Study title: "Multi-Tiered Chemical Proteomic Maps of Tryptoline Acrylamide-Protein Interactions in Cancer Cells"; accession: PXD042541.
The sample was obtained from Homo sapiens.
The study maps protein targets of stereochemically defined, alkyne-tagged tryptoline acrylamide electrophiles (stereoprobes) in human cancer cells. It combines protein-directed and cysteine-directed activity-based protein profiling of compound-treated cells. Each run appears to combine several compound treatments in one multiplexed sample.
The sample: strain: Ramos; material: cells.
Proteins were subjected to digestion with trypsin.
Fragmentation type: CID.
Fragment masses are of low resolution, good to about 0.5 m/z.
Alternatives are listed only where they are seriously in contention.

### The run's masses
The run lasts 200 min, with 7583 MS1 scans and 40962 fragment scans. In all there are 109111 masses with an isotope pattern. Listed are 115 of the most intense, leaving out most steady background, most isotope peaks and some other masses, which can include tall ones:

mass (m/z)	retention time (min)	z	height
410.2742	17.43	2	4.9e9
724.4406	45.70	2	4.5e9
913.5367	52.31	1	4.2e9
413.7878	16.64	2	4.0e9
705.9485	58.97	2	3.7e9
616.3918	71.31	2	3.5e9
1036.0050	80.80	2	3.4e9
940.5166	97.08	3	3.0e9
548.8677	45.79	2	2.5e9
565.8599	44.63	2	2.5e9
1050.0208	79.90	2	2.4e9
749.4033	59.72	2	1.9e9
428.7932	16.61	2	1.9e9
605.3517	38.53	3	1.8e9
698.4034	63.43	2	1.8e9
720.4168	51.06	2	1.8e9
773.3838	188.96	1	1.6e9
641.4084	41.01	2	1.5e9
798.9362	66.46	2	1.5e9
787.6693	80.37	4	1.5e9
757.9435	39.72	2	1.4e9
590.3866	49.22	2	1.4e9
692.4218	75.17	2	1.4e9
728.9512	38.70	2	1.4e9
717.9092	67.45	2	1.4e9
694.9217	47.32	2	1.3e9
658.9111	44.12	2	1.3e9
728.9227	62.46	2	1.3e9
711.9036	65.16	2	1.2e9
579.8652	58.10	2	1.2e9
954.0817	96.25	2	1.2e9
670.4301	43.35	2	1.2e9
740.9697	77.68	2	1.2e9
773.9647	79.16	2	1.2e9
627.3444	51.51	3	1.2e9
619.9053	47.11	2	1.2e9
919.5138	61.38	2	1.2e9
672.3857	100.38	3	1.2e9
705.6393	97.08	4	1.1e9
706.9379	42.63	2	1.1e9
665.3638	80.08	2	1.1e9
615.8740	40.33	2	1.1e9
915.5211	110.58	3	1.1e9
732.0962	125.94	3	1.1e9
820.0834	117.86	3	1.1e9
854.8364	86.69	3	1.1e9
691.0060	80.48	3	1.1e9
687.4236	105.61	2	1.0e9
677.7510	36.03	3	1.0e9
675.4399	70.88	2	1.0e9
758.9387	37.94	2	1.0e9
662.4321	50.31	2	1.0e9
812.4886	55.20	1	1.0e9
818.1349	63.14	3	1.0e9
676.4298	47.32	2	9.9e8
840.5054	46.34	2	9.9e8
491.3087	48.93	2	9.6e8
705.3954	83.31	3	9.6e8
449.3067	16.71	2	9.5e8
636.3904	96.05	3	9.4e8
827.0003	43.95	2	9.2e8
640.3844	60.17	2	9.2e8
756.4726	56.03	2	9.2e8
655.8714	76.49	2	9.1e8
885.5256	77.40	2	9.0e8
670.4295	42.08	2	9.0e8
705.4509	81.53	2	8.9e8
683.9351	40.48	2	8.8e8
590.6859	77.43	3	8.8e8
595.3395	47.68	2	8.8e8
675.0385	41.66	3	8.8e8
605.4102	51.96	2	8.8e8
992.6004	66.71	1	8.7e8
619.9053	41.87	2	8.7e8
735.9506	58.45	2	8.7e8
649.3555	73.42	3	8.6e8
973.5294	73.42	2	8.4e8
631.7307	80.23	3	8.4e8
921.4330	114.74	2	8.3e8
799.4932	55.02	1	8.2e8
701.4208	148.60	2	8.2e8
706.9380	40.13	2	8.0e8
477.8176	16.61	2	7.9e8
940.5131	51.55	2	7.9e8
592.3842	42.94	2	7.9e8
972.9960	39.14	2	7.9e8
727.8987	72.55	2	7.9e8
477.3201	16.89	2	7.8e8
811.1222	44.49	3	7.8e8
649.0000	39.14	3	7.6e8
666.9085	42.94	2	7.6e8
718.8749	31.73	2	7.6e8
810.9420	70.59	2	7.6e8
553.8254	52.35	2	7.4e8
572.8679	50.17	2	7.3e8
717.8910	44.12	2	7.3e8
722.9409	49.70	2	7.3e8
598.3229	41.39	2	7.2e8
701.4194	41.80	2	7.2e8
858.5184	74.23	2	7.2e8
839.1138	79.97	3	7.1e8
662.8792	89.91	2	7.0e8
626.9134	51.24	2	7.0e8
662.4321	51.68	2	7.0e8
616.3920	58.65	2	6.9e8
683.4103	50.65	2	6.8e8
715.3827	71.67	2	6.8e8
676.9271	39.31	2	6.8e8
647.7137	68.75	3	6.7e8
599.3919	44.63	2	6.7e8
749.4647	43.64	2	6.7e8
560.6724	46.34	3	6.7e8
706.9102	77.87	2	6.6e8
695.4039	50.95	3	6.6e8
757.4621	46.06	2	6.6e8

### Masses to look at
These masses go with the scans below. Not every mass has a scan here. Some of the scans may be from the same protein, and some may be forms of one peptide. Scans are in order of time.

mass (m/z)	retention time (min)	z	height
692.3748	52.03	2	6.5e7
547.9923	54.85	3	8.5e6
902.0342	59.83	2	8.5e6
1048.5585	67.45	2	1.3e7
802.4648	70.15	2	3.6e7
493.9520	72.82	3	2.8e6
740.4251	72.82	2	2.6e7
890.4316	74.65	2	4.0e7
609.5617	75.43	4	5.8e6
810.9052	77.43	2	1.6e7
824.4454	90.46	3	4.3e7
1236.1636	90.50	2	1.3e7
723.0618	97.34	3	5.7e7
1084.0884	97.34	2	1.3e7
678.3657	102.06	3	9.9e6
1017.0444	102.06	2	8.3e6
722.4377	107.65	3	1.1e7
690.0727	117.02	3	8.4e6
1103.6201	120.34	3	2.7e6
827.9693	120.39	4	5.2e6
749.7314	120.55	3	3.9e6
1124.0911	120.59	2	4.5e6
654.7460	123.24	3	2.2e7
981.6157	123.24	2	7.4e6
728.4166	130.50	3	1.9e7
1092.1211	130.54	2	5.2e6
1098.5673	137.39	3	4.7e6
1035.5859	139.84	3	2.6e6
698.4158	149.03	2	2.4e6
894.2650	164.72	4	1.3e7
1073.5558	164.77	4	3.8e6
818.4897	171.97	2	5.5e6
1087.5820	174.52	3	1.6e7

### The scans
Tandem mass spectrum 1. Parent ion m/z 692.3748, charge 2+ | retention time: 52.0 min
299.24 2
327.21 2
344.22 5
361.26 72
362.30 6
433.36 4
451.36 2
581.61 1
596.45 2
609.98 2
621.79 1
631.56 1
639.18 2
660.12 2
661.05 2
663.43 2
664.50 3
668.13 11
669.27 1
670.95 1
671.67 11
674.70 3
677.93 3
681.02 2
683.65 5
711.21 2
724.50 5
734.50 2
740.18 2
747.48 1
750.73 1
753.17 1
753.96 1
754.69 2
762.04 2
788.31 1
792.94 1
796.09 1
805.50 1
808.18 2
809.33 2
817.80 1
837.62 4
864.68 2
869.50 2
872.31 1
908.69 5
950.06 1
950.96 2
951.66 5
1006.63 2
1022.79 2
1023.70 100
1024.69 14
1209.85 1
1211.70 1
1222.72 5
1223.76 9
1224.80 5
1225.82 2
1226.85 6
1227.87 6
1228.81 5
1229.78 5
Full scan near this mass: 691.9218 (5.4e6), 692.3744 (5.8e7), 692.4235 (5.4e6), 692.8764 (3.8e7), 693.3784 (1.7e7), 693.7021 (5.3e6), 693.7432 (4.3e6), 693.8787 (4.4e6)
Sequence: (+304.21)-QYQLADWR (almost certain, 99%)
Interpreted peaks: 344.22 y2-NH3; 361.26 y2; 362.30 y2 13C; 433.36 b1; 596.45 b2; 683.65 parent-H2O++; 724.50 b3; 837.62 b4; 908.69 b5; 951.66 y7; 1023.70 b6; 1024.69 b6 13C

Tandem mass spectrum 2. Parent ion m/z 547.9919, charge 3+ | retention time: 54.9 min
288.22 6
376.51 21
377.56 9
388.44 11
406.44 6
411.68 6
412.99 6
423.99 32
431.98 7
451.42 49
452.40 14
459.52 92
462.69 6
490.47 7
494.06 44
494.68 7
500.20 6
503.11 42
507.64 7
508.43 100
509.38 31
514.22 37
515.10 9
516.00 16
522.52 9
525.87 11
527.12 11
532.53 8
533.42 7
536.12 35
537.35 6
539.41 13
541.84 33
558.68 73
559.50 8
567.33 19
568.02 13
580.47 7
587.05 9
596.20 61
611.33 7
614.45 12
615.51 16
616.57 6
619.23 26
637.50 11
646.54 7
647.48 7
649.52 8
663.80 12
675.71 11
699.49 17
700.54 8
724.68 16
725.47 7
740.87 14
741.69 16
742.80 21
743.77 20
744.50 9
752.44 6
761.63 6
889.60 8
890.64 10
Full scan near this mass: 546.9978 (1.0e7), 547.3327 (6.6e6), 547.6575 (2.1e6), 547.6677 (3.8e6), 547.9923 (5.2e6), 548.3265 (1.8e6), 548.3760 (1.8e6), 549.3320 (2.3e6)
Sequence: (+304.21)-TPPVFASEGK(+304.21) isolated at M+1 (almost certain, 99%)
Interpreted peaks: 406.44 b1; 423.99 b5++; 451.42 y1; 452.40 y1 13C; 459.52 b6++; 490.47 y2-H2O; 494.06 b7-H2O++; 503.11 b7++; 508.43 y2; 509.38 y2 13C; 541.84 parent-H2O+++; 558.68 b8-H2O++; 567.33 b8++; 587.05 b9-H2O++; 596.20 b9++; 637.50 y3; 699.49 b4; 700.54 b4 13C

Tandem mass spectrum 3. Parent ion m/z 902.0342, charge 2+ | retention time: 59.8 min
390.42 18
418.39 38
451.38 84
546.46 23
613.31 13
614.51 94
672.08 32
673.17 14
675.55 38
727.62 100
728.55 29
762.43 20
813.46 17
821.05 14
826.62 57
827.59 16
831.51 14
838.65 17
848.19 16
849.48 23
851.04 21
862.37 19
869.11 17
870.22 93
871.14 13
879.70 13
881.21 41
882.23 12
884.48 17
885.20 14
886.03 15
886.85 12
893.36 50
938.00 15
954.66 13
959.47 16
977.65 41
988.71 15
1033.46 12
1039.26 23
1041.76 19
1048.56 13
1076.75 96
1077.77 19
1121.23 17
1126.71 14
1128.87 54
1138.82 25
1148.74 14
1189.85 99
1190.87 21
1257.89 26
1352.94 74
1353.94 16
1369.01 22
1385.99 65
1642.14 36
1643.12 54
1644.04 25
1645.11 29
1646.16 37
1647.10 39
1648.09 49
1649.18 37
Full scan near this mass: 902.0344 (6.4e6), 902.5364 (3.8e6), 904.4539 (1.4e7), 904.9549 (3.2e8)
Sequence: (+304.21)-IQESSQVLYK(+304.21) (almost certain, 99%)
Interpreted peaks: 390.42 a1; 418.39 b1; 451.38 y1; 546.46 b2; 614.51 y2; 675.55 b3; 727.62 y3; 728.55 y3 13C; 762.43 b4; 826.62 y4; 827.59 y4 13C; 831.51 b5-H2O; 849.48 b5; 893.36 parent-H2O++; 954.66 y5; 977.65 b6; 1041.76 y6; 1076.75 b7; 1077.77 b7 13C; 1128.87 y7; 1189.85 b8; 1190.87 b8 13C; 1257.89 y8; 1352.94 b9; 1353.94 b9 13C; 1385.99 y9

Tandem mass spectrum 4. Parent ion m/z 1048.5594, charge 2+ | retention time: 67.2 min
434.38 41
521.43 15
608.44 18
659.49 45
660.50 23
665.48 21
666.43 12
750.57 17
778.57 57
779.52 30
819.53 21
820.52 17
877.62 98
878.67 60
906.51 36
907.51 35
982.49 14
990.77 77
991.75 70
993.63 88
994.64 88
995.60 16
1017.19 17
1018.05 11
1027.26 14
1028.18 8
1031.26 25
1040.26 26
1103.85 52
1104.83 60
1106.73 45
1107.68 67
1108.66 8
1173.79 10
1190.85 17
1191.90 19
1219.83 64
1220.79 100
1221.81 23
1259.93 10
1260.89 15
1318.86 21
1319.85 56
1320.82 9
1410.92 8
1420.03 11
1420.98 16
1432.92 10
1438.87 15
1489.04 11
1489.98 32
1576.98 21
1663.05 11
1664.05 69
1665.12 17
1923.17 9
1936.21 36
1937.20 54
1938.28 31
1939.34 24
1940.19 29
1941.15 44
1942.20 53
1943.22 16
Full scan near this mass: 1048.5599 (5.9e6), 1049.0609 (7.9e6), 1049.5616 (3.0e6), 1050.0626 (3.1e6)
Sequence: (+304.21)-ESSGLVLLSSC(+57.02)PQTASR (almost certain, 99%)
Interpreted peaks: 434.38 y4 or b1; 521.43 b2; 608.44 b3; 659.49 y6; 660.50 y6 13C; 665.48 b4; 666.43 b4 13C; 750.57 a5; 778.57 b5; 779.52 b5 13C; 819.53 y7; 877.62 b6; 878.67 b6 13C; 906.51 y8; 990.77 b7; 993.63 y9; 1103.85 b8; 1106.73 y10; 1190.85 b9; 1219.83 y11; 1259.93 b10-H2O; 1318.86 y12; 1489.04 y14; 1663.05 y16 or b13

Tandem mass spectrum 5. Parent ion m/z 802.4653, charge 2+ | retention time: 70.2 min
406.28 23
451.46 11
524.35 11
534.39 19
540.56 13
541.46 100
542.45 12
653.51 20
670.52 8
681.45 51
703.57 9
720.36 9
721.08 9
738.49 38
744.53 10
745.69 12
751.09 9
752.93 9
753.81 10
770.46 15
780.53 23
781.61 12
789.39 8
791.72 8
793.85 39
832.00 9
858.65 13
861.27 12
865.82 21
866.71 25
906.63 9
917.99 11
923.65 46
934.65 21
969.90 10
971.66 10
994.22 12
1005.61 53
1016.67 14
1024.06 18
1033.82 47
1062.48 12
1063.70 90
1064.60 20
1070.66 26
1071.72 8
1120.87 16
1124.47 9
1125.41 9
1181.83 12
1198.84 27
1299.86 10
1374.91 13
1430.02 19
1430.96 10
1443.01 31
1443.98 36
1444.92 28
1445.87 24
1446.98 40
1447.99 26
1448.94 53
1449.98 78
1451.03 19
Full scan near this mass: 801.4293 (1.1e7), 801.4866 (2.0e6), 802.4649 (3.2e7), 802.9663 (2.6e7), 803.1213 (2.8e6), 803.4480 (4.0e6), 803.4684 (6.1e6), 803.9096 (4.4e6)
Sequence: (+304.21)-TQFGPVEGPLVR (almost certain, 99%)
Interpreted peaks: 406.28 b1; 534.39 b2; 541.46 y5; 542.45 y5 13C; 653.51 a3; 670.52 y6; 681.45 b3; 738.49 b4; 793.85 parent-H2O++; 866.71 y8; 906.63 y9-NH3 or a6; 923.65 y9; 934.65 b6; 1063.70 b7; 1064.60 b7 13C; 1070.66 y10; 1071.72 y10 13C; 1198.84 y11; 1430.02 b11; 1430.96 b11 13C

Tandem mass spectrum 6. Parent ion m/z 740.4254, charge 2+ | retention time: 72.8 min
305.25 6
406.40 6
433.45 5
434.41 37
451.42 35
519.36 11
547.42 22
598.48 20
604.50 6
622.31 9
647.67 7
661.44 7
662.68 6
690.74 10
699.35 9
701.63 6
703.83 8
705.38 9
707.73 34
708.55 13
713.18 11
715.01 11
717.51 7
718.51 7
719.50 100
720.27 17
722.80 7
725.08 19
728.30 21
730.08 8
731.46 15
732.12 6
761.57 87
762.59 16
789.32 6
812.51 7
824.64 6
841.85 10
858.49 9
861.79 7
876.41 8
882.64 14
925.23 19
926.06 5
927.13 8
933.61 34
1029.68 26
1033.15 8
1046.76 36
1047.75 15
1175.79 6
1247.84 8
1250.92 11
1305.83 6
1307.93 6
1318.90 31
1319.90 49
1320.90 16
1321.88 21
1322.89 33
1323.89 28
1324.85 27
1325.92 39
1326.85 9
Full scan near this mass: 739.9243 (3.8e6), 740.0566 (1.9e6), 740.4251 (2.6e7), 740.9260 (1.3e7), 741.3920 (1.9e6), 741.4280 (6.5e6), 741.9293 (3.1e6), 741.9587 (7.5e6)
Sequence: (+304.21)-EIGDYFK(+304.21) (almost certain, 99%)
Interpreted peaks: 406.40 a1; 433.45 y1-H2O; 434.41 b1; 451.42 y1; 519.36 a2; 547.42 b2; 598.48 y2; 604.50 b3; 701.63 b4-H2O; 719.50 b4; 731.46 parent-H2O++; 761.57 y3; 762.59 y3 13C; 858.49 y4-H2O; 882.64 b5; 933.61 y5; 1029.68 b6 or y6-NH3; 1046.76 y6; 1047.75 y6 13C

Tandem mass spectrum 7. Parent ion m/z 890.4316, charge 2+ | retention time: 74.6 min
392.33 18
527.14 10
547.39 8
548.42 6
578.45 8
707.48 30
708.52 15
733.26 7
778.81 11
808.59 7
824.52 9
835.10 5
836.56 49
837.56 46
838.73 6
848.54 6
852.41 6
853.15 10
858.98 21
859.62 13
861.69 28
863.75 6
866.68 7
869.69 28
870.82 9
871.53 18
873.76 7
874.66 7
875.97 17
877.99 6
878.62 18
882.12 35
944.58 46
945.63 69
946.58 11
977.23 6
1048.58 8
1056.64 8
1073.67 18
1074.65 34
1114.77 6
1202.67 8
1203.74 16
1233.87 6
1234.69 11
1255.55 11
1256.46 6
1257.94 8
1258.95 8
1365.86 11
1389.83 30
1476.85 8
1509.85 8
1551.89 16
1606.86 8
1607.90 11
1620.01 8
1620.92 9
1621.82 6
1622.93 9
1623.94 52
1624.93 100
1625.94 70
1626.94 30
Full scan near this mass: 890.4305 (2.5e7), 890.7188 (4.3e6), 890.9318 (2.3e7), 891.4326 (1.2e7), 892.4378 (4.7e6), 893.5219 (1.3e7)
Sequence: (+304.21)-SWEEPNWMGSPR (almost certain, 99%)
Interpreted peaks: 392.33 b1; 547.39 y5; 578.45 b2; 707.48 b3; 708.52 b3 13C; 808.59 a4; 836.56 b4; 944.58 y8; 1056.64 y9-NH3; 1073.67 y9; 1202.67 y10; 1233.87 b7

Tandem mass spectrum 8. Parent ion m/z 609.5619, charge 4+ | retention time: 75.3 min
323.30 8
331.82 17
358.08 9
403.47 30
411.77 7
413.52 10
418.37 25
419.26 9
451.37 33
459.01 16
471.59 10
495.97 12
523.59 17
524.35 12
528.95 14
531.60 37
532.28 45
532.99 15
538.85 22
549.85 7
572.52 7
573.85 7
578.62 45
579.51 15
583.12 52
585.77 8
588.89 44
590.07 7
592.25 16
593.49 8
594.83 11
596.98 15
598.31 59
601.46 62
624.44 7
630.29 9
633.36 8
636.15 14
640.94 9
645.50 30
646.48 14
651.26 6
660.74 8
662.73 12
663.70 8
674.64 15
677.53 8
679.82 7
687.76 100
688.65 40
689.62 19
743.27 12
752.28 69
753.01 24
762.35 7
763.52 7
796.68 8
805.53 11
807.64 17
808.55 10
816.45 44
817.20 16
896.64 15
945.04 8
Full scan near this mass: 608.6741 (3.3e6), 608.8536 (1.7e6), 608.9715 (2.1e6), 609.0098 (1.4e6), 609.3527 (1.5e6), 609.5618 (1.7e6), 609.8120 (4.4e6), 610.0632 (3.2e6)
Sequence: (+304.21)-LLNC(+57.02)QEFAVDLEHHSYR (highly likely, 95%)
Interpreted peaks: 418.37 b1; 419.26 b1 13C; 528.95 y8++; 531.60 b2; 578.62 y9++; 640.94 b8++; 645.50 b3; 646.48 b3 13C; 687.76 y11++; 752.28 y12++; 805.53 b4

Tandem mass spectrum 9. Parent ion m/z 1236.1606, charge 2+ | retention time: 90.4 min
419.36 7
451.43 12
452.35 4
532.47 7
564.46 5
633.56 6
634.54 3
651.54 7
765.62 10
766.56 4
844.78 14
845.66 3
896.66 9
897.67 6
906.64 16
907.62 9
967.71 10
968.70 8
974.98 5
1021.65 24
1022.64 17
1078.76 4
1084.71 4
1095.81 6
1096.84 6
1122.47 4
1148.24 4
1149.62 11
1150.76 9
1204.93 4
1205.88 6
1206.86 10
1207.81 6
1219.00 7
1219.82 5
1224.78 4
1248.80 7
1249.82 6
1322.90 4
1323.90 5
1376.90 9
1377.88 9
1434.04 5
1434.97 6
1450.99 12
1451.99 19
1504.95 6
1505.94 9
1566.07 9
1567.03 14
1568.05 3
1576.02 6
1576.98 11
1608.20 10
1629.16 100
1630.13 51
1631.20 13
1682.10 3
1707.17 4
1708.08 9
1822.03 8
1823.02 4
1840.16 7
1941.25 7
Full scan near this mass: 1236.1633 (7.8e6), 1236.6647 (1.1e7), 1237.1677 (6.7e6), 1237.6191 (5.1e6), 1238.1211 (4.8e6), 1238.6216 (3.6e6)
Sequence: (+304.21)-NITGTDDQVQQAMNSLK(+304.21) (almost certain, 99%)
Interpreted peaks: 419.36 b1; 451.43 y1; 452.35 y1 13C; 532.47 b2; 564.46 y2; 651.54 y3; 765.62 y4; 766.56 y4 13C; 896.66 y5; 897.67 y5 13C; 906.64 b6; 907.62 b6 13C; 967.71 y6; 1021.65 b7; 1022.64 b7 13C; 1078.76 y7-NH3; 1095.81 y7; 1149.62 b8; 1150.76 b8 13C; 1205.88 y8-H2O; 1206.86 y8-NH3; 1207.81 y8-NH3 13C; 1248.80 b9; 1249.82 b9 13C; 1322.90 y9; 1376.90 b10; 1377.88 b10 13C; 1434.04 y10-NH3; 1450.99 y10; 1504.95 b11; 1566.07 y11; 1576.02 b12; 1822.03 y14-NH3; 1823.02 y14-NH3 13C

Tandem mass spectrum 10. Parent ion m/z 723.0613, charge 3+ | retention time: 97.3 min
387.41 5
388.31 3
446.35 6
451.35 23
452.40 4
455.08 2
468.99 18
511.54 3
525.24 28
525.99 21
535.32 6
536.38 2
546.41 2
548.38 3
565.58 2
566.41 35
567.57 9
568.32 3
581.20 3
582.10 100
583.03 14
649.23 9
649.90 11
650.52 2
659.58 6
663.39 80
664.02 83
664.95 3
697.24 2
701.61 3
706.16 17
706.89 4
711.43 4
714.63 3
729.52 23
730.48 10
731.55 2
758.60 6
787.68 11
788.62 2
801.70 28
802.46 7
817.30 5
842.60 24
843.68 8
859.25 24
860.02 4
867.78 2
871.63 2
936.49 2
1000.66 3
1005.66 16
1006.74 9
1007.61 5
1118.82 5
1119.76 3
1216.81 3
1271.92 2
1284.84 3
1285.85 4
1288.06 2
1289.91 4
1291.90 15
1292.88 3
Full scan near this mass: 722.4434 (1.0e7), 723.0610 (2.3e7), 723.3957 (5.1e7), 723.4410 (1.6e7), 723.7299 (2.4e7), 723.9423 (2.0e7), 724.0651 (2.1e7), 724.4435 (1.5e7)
Sequence: (+304.21)-DDTHYLLYIYDK(+304.21) (almost certain, 99%)
Interpreted peaks: 387.41 b4++; 451.35 y1; 452.40 y1 13C; 468.99 b5++; 525.24 b6++; 535.32 b2; 536.38 b2 13C; 548.38 y2-H2O; 566.41 y2; 567.57 y2 13C; 582.10 b7++; 663.39 b8++; 729.52 y3; 730.48 y3 13C; 801.70 b10++; 842.60 y4; 843.68 y4 13C; 859.25 b11++; 936.49 b5; 1005.66 y5; 1006.74 y5 13C; 1118.82 y6; 1119.76 y6 13C

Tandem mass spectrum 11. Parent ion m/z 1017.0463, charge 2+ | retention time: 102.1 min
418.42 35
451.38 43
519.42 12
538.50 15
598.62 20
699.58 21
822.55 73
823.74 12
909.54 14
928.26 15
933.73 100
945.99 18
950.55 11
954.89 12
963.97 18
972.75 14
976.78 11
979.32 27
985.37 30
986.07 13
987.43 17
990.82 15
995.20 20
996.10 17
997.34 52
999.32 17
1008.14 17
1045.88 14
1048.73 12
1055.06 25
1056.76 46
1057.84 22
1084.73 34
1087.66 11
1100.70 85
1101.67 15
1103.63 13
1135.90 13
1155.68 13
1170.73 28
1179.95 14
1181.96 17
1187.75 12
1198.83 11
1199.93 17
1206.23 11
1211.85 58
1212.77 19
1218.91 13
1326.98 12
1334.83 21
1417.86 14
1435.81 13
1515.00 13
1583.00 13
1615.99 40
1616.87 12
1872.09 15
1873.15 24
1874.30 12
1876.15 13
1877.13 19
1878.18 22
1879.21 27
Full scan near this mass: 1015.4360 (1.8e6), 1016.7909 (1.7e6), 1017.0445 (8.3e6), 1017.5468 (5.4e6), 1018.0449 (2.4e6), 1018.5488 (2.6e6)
Sequence: (+304.21)-ITSTDYDSFTFK(+304.21) (almost certain, 99%)
Interpreted peaks: 418.42 b1; 451.38 y1; 519.42 b2; 598.62 y2; 699.58 y3; 822.55 b5; 823.74 b5 13C; 933.73 y5; 1008.14 parent-H2O++; 1048.73 y6; 1100.70 b7; 1101.67 b7 13C; 1187.75 b8; 1211.85 y7; 1212.77 y7 13C; 1326.98 y8; 1334.83 b9; 1417.86 b10-H2O; 1435.81 b10; 1515.00 y10; 1583.00 b11; 1615.99 y11; 1616.87 y11 13C

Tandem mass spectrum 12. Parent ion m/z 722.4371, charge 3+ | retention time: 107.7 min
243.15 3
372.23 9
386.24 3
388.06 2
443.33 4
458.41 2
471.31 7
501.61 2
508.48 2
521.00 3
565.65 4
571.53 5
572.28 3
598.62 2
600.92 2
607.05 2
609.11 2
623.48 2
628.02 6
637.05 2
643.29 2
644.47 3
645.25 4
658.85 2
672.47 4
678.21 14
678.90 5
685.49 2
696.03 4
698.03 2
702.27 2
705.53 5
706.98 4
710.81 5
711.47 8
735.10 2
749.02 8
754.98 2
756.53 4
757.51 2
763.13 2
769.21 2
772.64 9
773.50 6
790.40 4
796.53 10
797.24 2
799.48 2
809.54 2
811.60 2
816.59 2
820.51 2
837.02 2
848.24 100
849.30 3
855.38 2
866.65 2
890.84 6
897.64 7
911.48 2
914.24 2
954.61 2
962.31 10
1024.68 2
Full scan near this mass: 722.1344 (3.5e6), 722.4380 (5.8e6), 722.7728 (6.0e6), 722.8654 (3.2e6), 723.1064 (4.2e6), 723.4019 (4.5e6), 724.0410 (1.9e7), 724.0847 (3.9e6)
Sequence: IEEVPELTLPIIK(+304.21)PNR (almost certain, 99%)
Interpreted peaks: 243.15 b2; 372.23 b3; 386.24 y3; 471.31 b4; 628.02 y8++; 678.21 y9++; 848.24 y12++; 897.64 y13++; 911.48 b8; 962.31 y14++; 1024.68 b9

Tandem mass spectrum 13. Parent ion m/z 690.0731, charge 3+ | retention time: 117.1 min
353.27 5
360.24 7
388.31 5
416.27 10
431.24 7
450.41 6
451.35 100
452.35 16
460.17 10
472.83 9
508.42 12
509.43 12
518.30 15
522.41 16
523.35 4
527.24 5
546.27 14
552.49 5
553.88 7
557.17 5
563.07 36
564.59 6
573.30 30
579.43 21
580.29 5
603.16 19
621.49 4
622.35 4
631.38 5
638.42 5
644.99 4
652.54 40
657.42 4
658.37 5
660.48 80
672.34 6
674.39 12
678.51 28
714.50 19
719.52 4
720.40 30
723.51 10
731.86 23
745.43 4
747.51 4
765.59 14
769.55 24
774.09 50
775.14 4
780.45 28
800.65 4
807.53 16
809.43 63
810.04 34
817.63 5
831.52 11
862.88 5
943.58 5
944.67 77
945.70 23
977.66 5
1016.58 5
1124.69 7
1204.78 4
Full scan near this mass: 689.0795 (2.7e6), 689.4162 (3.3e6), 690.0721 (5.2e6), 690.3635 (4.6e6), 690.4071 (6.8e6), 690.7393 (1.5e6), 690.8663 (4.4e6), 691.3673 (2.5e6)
Sequence: (+304.21)-LGENIIPYVADGAK(+304.21) (almost certain, 99%)
Interpreted peaks: 416.27 b5++; 451.35 y1; 452.35 y1 13C; 472.83 b6++; 522.41 y2; 523.35 y2 13C; 553.88 y8-H2O++; 563.07 y8++; 579.43 y3; 580.29 y3 13C; 603.16 b8++; 652.54 b9++; 745.43 b11++; 747.51 y5-H2O; 774.09 b12++; 809.43 b13++; 831.52 b5; 944.67 b6; 945.70 b6 13C; 1124.69 y8; 1204.78 b8

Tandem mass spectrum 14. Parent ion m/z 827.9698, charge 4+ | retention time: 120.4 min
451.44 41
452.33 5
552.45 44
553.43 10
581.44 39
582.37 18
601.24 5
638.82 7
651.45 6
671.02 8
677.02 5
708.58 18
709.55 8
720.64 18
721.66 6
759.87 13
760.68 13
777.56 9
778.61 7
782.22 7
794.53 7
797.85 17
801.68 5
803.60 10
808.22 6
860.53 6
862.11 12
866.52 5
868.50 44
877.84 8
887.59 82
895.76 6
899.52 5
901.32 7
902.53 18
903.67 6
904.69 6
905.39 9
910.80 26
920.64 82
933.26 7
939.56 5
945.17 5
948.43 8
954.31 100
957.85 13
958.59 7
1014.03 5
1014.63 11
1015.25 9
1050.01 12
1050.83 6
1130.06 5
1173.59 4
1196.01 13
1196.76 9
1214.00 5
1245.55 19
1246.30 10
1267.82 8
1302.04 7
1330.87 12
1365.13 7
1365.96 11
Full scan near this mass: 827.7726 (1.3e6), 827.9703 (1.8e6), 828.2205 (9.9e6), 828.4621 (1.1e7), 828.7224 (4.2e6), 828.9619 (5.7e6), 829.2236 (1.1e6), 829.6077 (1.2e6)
Sequence: (+304.21)-IAEELPK(+304.21)EPQGIIAC(+57.02)C(+57.02)NPVPPLVR (highly likely, 90%)
Interpreted peaks: 581.44 y5; 582.37 y5 13C; 759.87 b8++; 777.56 y7; 860.53 b5; 939.56 b6-H2O; 957.85 b12++; 1014.03 b13++; 1050.01 b14++

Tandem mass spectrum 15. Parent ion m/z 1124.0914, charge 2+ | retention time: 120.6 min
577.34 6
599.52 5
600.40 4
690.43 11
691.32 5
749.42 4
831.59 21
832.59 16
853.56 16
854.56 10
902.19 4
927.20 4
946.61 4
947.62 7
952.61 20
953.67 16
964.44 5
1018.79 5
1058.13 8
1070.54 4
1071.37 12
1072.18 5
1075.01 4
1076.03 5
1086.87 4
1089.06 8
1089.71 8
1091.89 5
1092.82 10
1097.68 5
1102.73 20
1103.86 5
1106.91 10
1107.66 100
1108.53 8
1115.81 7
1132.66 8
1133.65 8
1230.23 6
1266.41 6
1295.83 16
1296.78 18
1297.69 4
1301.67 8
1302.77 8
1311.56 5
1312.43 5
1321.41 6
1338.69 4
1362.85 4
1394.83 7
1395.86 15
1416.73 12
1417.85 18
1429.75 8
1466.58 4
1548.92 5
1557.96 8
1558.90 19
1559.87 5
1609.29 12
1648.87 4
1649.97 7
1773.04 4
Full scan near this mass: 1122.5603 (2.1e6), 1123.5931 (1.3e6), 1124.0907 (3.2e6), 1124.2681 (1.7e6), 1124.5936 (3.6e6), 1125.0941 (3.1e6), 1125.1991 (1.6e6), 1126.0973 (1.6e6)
Sequence: (+304.21)-GNTLYVYGEDMTPTLLR (almost certain, 99%)
Interpreted peaks: 577.34 b3; 599.52 y5; 690.43 b4; 691.32 b4 13C; 831.59 y7; 853.56 b5; 854.56 b5 13C; 946.61 y8; 952.61 b6; 1097.68 b7-H2O; 1132.66 y10; 1295.83 y11; 1301.67 b9; 1302.77 b9 13C; 1394.83 y12; 1416.73 b10; 1557.96 y13; 1648.87 b12

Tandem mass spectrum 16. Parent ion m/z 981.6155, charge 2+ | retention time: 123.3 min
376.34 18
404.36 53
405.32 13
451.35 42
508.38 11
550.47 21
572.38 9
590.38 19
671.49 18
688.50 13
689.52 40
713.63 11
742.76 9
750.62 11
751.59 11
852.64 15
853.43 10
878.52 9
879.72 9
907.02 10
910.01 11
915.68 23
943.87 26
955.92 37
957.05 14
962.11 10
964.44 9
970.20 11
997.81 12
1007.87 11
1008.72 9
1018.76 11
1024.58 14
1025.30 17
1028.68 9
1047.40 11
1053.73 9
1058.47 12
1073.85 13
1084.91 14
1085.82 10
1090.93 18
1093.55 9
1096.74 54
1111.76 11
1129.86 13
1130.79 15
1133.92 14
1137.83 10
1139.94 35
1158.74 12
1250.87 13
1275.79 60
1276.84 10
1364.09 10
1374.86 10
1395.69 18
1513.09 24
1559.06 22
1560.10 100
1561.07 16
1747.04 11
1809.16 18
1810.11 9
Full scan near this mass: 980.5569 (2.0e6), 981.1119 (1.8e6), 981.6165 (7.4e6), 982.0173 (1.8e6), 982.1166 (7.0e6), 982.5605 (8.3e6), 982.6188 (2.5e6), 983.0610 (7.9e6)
Sequence: (+304.21)-VPVLLEEQSIVK(+304.21) (almost certain, 99%)
Interpreted peaks: 376.34 a1; 404.36 b1; 405.32 b1 13C; 451.35 y1; 550.47 y2; 713.63 b4; 750.62 y4; 878.52 y5; 1559.06 y11

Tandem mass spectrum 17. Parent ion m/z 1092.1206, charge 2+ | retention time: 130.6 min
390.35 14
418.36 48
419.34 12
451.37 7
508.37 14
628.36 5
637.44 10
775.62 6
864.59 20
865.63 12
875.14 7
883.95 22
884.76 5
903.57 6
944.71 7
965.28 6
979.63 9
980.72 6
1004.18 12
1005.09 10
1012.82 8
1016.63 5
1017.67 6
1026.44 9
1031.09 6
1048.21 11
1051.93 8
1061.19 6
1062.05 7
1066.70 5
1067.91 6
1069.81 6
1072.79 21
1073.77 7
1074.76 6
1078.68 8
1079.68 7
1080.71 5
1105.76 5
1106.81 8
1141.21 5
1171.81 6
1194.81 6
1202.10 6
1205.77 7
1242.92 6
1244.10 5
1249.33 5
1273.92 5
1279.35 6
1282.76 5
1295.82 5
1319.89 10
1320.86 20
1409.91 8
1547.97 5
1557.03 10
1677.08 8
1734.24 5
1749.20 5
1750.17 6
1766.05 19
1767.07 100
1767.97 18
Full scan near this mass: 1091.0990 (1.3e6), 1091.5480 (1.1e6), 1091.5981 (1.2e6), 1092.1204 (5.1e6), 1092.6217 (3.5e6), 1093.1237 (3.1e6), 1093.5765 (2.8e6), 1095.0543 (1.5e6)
Sequence: (+304.21)-IPLFNTDVDNLEGK(+304.21) (almost certain, 99%)
Interpreted peaks: 390.35 a1; 418.36 b1; 419.34 b1 13C; 451.37 y1; 508.37 y2; 628.36 b3; 637.44 y3; 775.62 b4; 864.59 y5; 865.63 y5 13C; 883.95 y13++; 979.63 y6; 980.72 y6 13C; 1078.68 y7; 1105.76 b7; 1319.89 b9; 1766.05 y13

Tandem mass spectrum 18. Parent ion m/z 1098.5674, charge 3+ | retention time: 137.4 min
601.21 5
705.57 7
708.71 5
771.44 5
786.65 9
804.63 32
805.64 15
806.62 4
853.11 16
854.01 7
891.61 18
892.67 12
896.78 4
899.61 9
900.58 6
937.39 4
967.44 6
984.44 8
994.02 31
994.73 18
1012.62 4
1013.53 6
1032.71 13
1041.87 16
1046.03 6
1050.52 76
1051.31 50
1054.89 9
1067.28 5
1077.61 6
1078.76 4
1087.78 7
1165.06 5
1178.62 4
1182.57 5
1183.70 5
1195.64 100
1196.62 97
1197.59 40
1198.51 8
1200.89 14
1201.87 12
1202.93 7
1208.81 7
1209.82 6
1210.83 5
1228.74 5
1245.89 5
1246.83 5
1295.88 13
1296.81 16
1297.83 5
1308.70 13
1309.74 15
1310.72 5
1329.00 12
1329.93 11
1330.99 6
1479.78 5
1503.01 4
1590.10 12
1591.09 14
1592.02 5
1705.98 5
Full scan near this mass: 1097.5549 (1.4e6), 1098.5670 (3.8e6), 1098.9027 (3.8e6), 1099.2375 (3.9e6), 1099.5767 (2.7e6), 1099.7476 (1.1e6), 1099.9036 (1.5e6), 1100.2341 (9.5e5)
Sequence: (+304.21)-LSTVVSPVIQSSSPEGLIPMDTDSESASR (highly likely, 90%)
Interpreted peaks: 705.57 b4; 786.65 b5-H2O; 804.63 b5 or y15++; 853.11 y16++; 891.61 b6; 892.67 b6 13C; 896.78 y17++; 899.61 b15-H2O++; 967.44 y9; 994.02 b17++; 1050.52 b18++; 1087.78 b8; 1178.62 y11-NH3; 1195.64 y11; 1200.89 b9; 1201.87 b9 13C; 1245.89 y24++; 1308.70 y12; 1329.00 b10; 1503.01 b12; 1590.10 b13; 1591.09 b13 13C

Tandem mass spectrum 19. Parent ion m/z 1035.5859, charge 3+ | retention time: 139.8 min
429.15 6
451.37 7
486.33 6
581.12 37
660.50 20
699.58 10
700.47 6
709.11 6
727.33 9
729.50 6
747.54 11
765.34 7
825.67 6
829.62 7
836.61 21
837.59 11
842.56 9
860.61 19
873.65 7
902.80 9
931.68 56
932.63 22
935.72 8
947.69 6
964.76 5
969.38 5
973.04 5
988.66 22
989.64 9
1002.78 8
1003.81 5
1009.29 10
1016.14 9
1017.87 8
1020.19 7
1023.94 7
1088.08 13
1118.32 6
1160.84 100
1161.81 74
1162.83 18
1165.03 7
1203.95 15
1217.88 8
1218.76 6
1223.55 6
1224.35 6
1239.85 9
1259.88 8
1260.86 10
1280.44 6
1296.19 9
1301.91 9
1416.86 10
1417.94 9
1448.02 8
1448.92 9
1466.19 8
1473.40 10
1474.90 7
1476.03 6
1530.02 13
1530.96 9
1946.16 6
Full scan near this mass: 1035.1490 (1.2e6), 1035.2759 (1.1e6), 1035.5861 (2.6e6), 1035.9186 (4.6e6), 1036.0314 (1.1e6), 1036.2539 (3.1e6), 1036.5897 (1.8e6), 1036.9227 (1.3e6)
Sequence: (+304.21)-ELISLAGPTDDIQSTVPQVHALNILR (almost certain, 99%)
Interpreted peaks: 581.12 y10++; 660.50 b3; 699.58 y6; 709.11 b11++; 729.50 b4-H2O; 747.54 b4; 829.62 b13++; 836.61 y7; 837.59 y7 13C; 842.56 b5-H2O; 860.61 b5; 902.80 y16++; 931.68 b6; 932.63 b6 13C; 935.72 y8; 973.04 b16++; 988.66 b7; 989.64 b7 13C; 1088.08 y20++; 1160.84 y10; 1161.81 y10 13C; 1203.95 b20++; 1223.55 y23++; 1259.88 y11; 1296.19 b22++; 1301.91 b10; 1416.86 b11; 1417.94 b11 13C; 1448.02 y13; 1448.92 y13 13C; 1466.19 b25++; 1530.02 b12; 1530.96 b12 13C

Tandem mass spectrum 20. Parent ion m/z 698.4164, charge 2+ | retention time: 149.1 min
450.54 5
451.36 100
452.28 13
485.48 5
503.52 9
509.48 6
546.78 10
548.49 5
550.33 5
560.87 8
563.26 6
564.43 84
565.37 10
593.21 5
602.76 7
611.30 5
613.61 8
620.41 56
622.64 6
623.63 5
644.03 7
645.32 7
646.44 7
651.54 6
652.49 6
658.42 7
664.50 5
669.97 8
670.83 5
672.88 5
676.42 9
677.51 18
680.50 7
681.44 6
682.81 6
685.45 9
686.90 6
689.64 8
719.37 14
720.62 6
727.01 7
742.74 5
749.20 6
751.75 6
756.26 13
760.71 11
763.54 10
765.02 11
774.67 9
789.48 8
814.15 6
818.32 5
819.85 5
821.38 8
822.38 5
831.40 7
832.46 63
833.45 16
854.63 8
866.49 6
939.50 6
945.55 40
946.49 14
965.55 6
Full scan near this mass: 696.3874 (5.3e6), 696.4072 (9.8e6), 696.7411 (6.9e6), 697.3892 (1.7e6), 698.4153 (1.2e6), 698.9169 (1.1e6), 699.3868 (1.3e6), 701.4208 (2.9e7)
Sequence: no confident match

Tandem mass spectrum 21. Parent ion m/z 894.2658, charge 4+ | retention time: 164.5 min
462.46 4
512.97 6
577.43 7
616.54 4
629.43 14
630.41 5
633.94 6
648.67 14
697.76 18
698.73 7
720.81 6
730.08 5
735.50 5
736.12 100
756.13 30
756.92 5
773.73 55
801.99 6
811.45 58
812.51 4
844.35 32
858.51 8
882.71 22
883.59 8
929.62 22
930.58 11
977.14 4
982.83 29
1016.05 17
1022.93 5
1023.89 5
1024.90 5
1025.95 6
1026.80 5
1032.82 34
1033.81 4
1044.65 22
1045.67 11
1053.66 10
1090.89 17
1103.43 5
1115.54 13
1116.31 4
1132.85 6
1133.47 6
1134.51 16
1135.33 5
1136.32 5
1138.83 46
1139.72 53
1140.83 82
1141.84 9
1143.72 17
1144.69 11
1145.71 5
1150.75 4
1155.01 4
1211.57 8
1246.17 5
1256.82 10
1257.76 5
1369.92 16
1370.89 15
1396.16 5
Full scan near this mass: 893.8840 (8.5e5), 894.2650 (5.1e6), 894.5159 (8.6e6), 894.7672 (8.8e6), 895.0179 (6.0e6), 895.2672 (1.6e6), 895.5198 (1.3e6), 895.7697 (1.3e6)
Sequence: (+304.21)-SK(+304.21)VTELEDK(+304.21)FDLLVDANDVILER (almost certain, 99%)
Interpreted peaks: 462.46 b3++; 512.97 b4++; 577.43 b5++; 736.12 b11+++; 756.13 b8++; 773.73 b12+++; 811.45 b13+++; 844.35 b14+++; 858.51 y7; 882.71 b15+++; 929.62 y8; 930.58 y8 13C; 982.83 b18+++; 1016.05 b19+++; 1024.90 b4; 1032.82 y15++; 1044.65 y9; 1053.66 b20+++; 1103.43 b11++; 1143.72 y10; 1144.69 y10 13C; 1150.75 b12-H2O++; 1211.57 y18++; 1256.82 y11; 1257.76 y11 13C; 1369.92 y12; 1370.89 y12 13C

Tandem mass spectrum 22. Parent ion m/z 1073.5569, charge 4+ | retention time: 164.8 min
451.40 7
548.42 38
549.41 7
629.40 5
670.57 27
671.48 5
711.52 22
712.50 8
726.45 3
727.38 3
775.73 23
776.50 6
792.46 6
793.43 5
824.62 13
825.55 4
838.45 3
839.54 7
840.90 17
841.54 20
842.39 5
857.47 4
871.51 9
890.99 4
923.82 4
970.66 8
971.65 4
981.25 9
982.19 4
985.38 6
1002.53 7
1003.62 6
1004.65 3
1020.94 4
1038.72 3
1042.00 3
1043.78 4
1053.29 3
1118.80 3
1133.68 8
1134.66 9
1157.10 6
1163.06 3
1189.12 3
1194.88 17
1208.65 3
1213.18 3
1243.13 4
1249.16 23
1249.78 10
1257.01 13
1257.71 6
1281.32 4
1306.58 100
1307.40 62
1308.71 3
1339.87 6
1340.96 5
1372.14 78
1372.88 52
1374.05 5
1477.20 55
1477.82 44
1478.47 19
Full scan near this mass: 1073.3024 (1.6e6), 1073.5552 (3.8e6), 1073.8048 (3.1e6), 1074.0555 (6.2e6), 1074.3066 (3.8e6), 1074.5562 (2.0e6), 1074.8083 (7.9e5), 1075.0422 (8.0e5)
Sequence: (+304.21)-GATATYIEEDDVNNYSIHDVVMPLPGFDVIYPK(+304.21) (highly likely, 90%)
Interpreted peaks: 451.40 y1; 548.42 y2; 549.41 y2 13C; 670.57 y9++; 711.52 y3; 712.50 y3 13C; 775.73 y11++; 824.62 y4; 825.55 y4 13C; 840.90 y12++; 923.82 y5; 981.25 b15++; 1038.72 y6; 1257.01 b20++; 1306.58 b21++; 1339.87 y9; 1340.96 y9 13C; 1372.14 b22++; 1477.20 b24++

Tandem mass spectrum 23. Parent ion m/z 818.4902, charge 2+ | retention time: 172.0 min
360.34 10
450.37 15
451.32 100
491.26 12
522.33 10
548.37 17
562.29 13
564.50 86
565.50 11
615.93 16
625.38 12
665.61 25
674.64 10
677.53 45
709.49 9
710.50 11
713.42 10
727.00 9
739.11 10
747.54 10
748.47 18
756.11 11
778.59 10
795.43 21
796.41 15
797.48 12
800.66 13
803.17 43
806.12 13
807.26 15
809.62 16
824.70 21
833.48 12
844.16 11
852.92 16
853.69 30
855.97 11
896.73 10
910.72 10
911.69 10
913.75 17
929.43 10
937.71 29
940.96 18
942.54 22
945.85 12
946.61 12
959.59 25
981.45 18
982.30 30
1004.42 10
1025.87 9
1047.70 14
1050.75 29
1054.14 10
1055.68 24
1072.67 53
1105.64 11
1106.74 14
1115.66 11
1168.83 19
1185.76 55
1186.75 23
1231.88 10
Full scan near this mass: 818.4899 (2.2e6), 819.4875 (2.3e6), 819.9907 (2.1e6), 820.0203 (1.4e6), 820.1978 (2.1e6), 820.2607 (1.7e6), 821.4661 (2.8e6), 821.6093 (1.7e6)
Sequence: DNNELLLFILK(+304.21) (almost certain, 99%)
Interpreted peaks: 451.32 y1; 564.50 y2; 565.50 y2 13C; 677.53 y3; 795.43 b7-NH3; 809.62 parent-H2O++; 824.70 y4; 937.71 y5; 942.54 b8-NH3; 959.59 b8; 1050.75 y6; 1072.67 b9; 1185.76 b10; 1186.75 b10 13C

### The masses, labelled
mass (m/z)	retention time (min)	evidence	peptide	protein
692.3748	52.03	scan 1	(+304.21)-QYQLADWR	EXOSC10
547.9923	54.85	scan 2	(+304.21)-TPPVFASEGK(+304.21) isolated at M+1	PUS7
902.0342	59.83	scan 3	(+304.21)-IQESSQVLYK(+304.21)	THADA
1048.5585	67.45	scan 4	(+304.21)-ESSGLVLLSSC(+57.02)PQTASR	RPUSD3
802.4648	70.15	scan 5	(+304.21)-TQFGPVEGPLVR	PRDM10
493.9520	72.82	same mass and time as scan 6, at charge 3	(+304.21)-EIGDYFK(+304.21)	THADA
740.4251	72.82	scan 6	(+304.21)-EIGDYFK(+304.21)	THADA
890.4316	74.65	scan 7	(+304.21)-SWEEPNWMGSPR	MIEF1
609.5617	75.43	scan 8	(+304.21)-LLNC(+57.02)QEFAVDLEHHSYR	EXOSC10
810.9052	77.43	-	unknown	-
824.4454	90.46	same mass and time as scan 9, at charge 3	(+304.21)-NITGTDDQVQQAMNSLK(+304.21)	PUS7
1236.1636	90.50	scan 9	(+304.21)-NITGTDDQVQQAMNSLK(+304.21)	PUS7
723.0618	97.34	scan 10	(+304.21)-DDTHYLLYIYDK(+304.21)	EXOSC10
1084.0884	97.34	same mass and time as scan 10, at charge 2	(+304.21)-DDTHYLLYIYDK(+304.21)	EXOSC10
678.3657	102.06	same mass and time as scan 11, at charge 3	(+304.21)-ITSTDYDSFTFK(+304.21)	PRDM10
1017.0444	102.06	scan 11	(+304.21)-ITSTDYDSFTFK(+304.21)	PRDM10
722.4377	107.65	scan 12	IEEVPELTLPIIK(+304.21)PNR	PRDM10
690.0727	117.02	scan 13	(+304.21)-LGENIIPYVADGAK(+304.21)	THADA
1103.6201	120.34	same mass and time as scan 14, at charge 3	(+304.21)-IAEELPK(+304.21)EPQGIIAC(+57.02)C(+57.02)NPVPPLVR	EXOSC10
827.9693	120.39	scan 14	(+304.21)-IAEELPK(+304.21)EPQGIIAC(+57.02)C(+57.02)NPVPPLVR	EXOSC10
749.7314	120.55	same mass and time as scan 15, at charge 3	(+304.21)-GNTLYVYGEDMTPTLLR	NELFE
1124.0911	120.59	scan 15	(+304.21)-GNTLYVYGEDMTPTLLR	NELFE
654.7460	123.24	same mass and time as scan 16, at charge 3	(+304.21)-VPVLLEEQSIVK(+304.21)	CTPS2
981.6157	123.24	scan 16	(+304.21)-VPVLLEEQSIVK(+304.21)	CTPS2
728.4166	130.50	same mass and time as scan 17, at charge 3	(+304.21)-IPLFNTDVDNLEGK(+304.21)	PUS7
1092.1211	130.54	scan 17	(+304.21)-IPLFNTDVDNLEGK(+304.21)	PUS7
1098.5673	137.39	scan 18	(+304.21)-LSTVVSPVIQSSSPEGLIPMDTDSESASR	THADA
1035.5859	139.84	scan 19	(+304.21)-ELISLAGPTDDIQSTVPQVHALNILR	THADA
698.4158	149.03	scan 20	unknown	-
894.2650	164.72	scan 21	(+304.21)-SK(+304.21)VTELEDK(+304.21)FDLLVDANDVILER	EXOSC10
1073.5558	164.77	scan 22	(+304.21)-GATATYIEEDDVNNYSIHDVVMPLPGFDVIYPK(+304.21)	PUS7
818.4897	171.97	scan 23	DNNELLLFILK(+304.21)	MCM2
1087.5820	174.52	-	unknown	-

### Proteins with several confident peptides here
- Scans 1, 8, 10, 14 and 21: 5 peptides of Exosome complex component 10 (EXOSC10, Q01780). These scans cover residues 101-123, 304-320, 418-425, 439-450 and 540-563 of its 885 residues.
- Scans 2, 9, 17 and 22: 4 peptides of Pseudouridylate synthase 7 homolog (PUS7, Q96PZ0). These scans cover residues 351-367, 508-540 and 596-619 of its 661 residues.
- Scans 3, 6, 13, 18 and 19: 5 peptides of tRNA (32-2'-O)-methyltransferase regulator THADA (THADA, Q6YHU6). These scans cover residues 693-702, 959-987, 1091-1097, 1190-1215 and 1223-1236 of its 1953 residues.
- Scans 5, 11 and 12: 3 peptides of PR domain zinc finger protein 10 (PRDM10, Q9NQV6). These scans cover residues 231-242, 717-728 and 755-770 of its 1147 residues.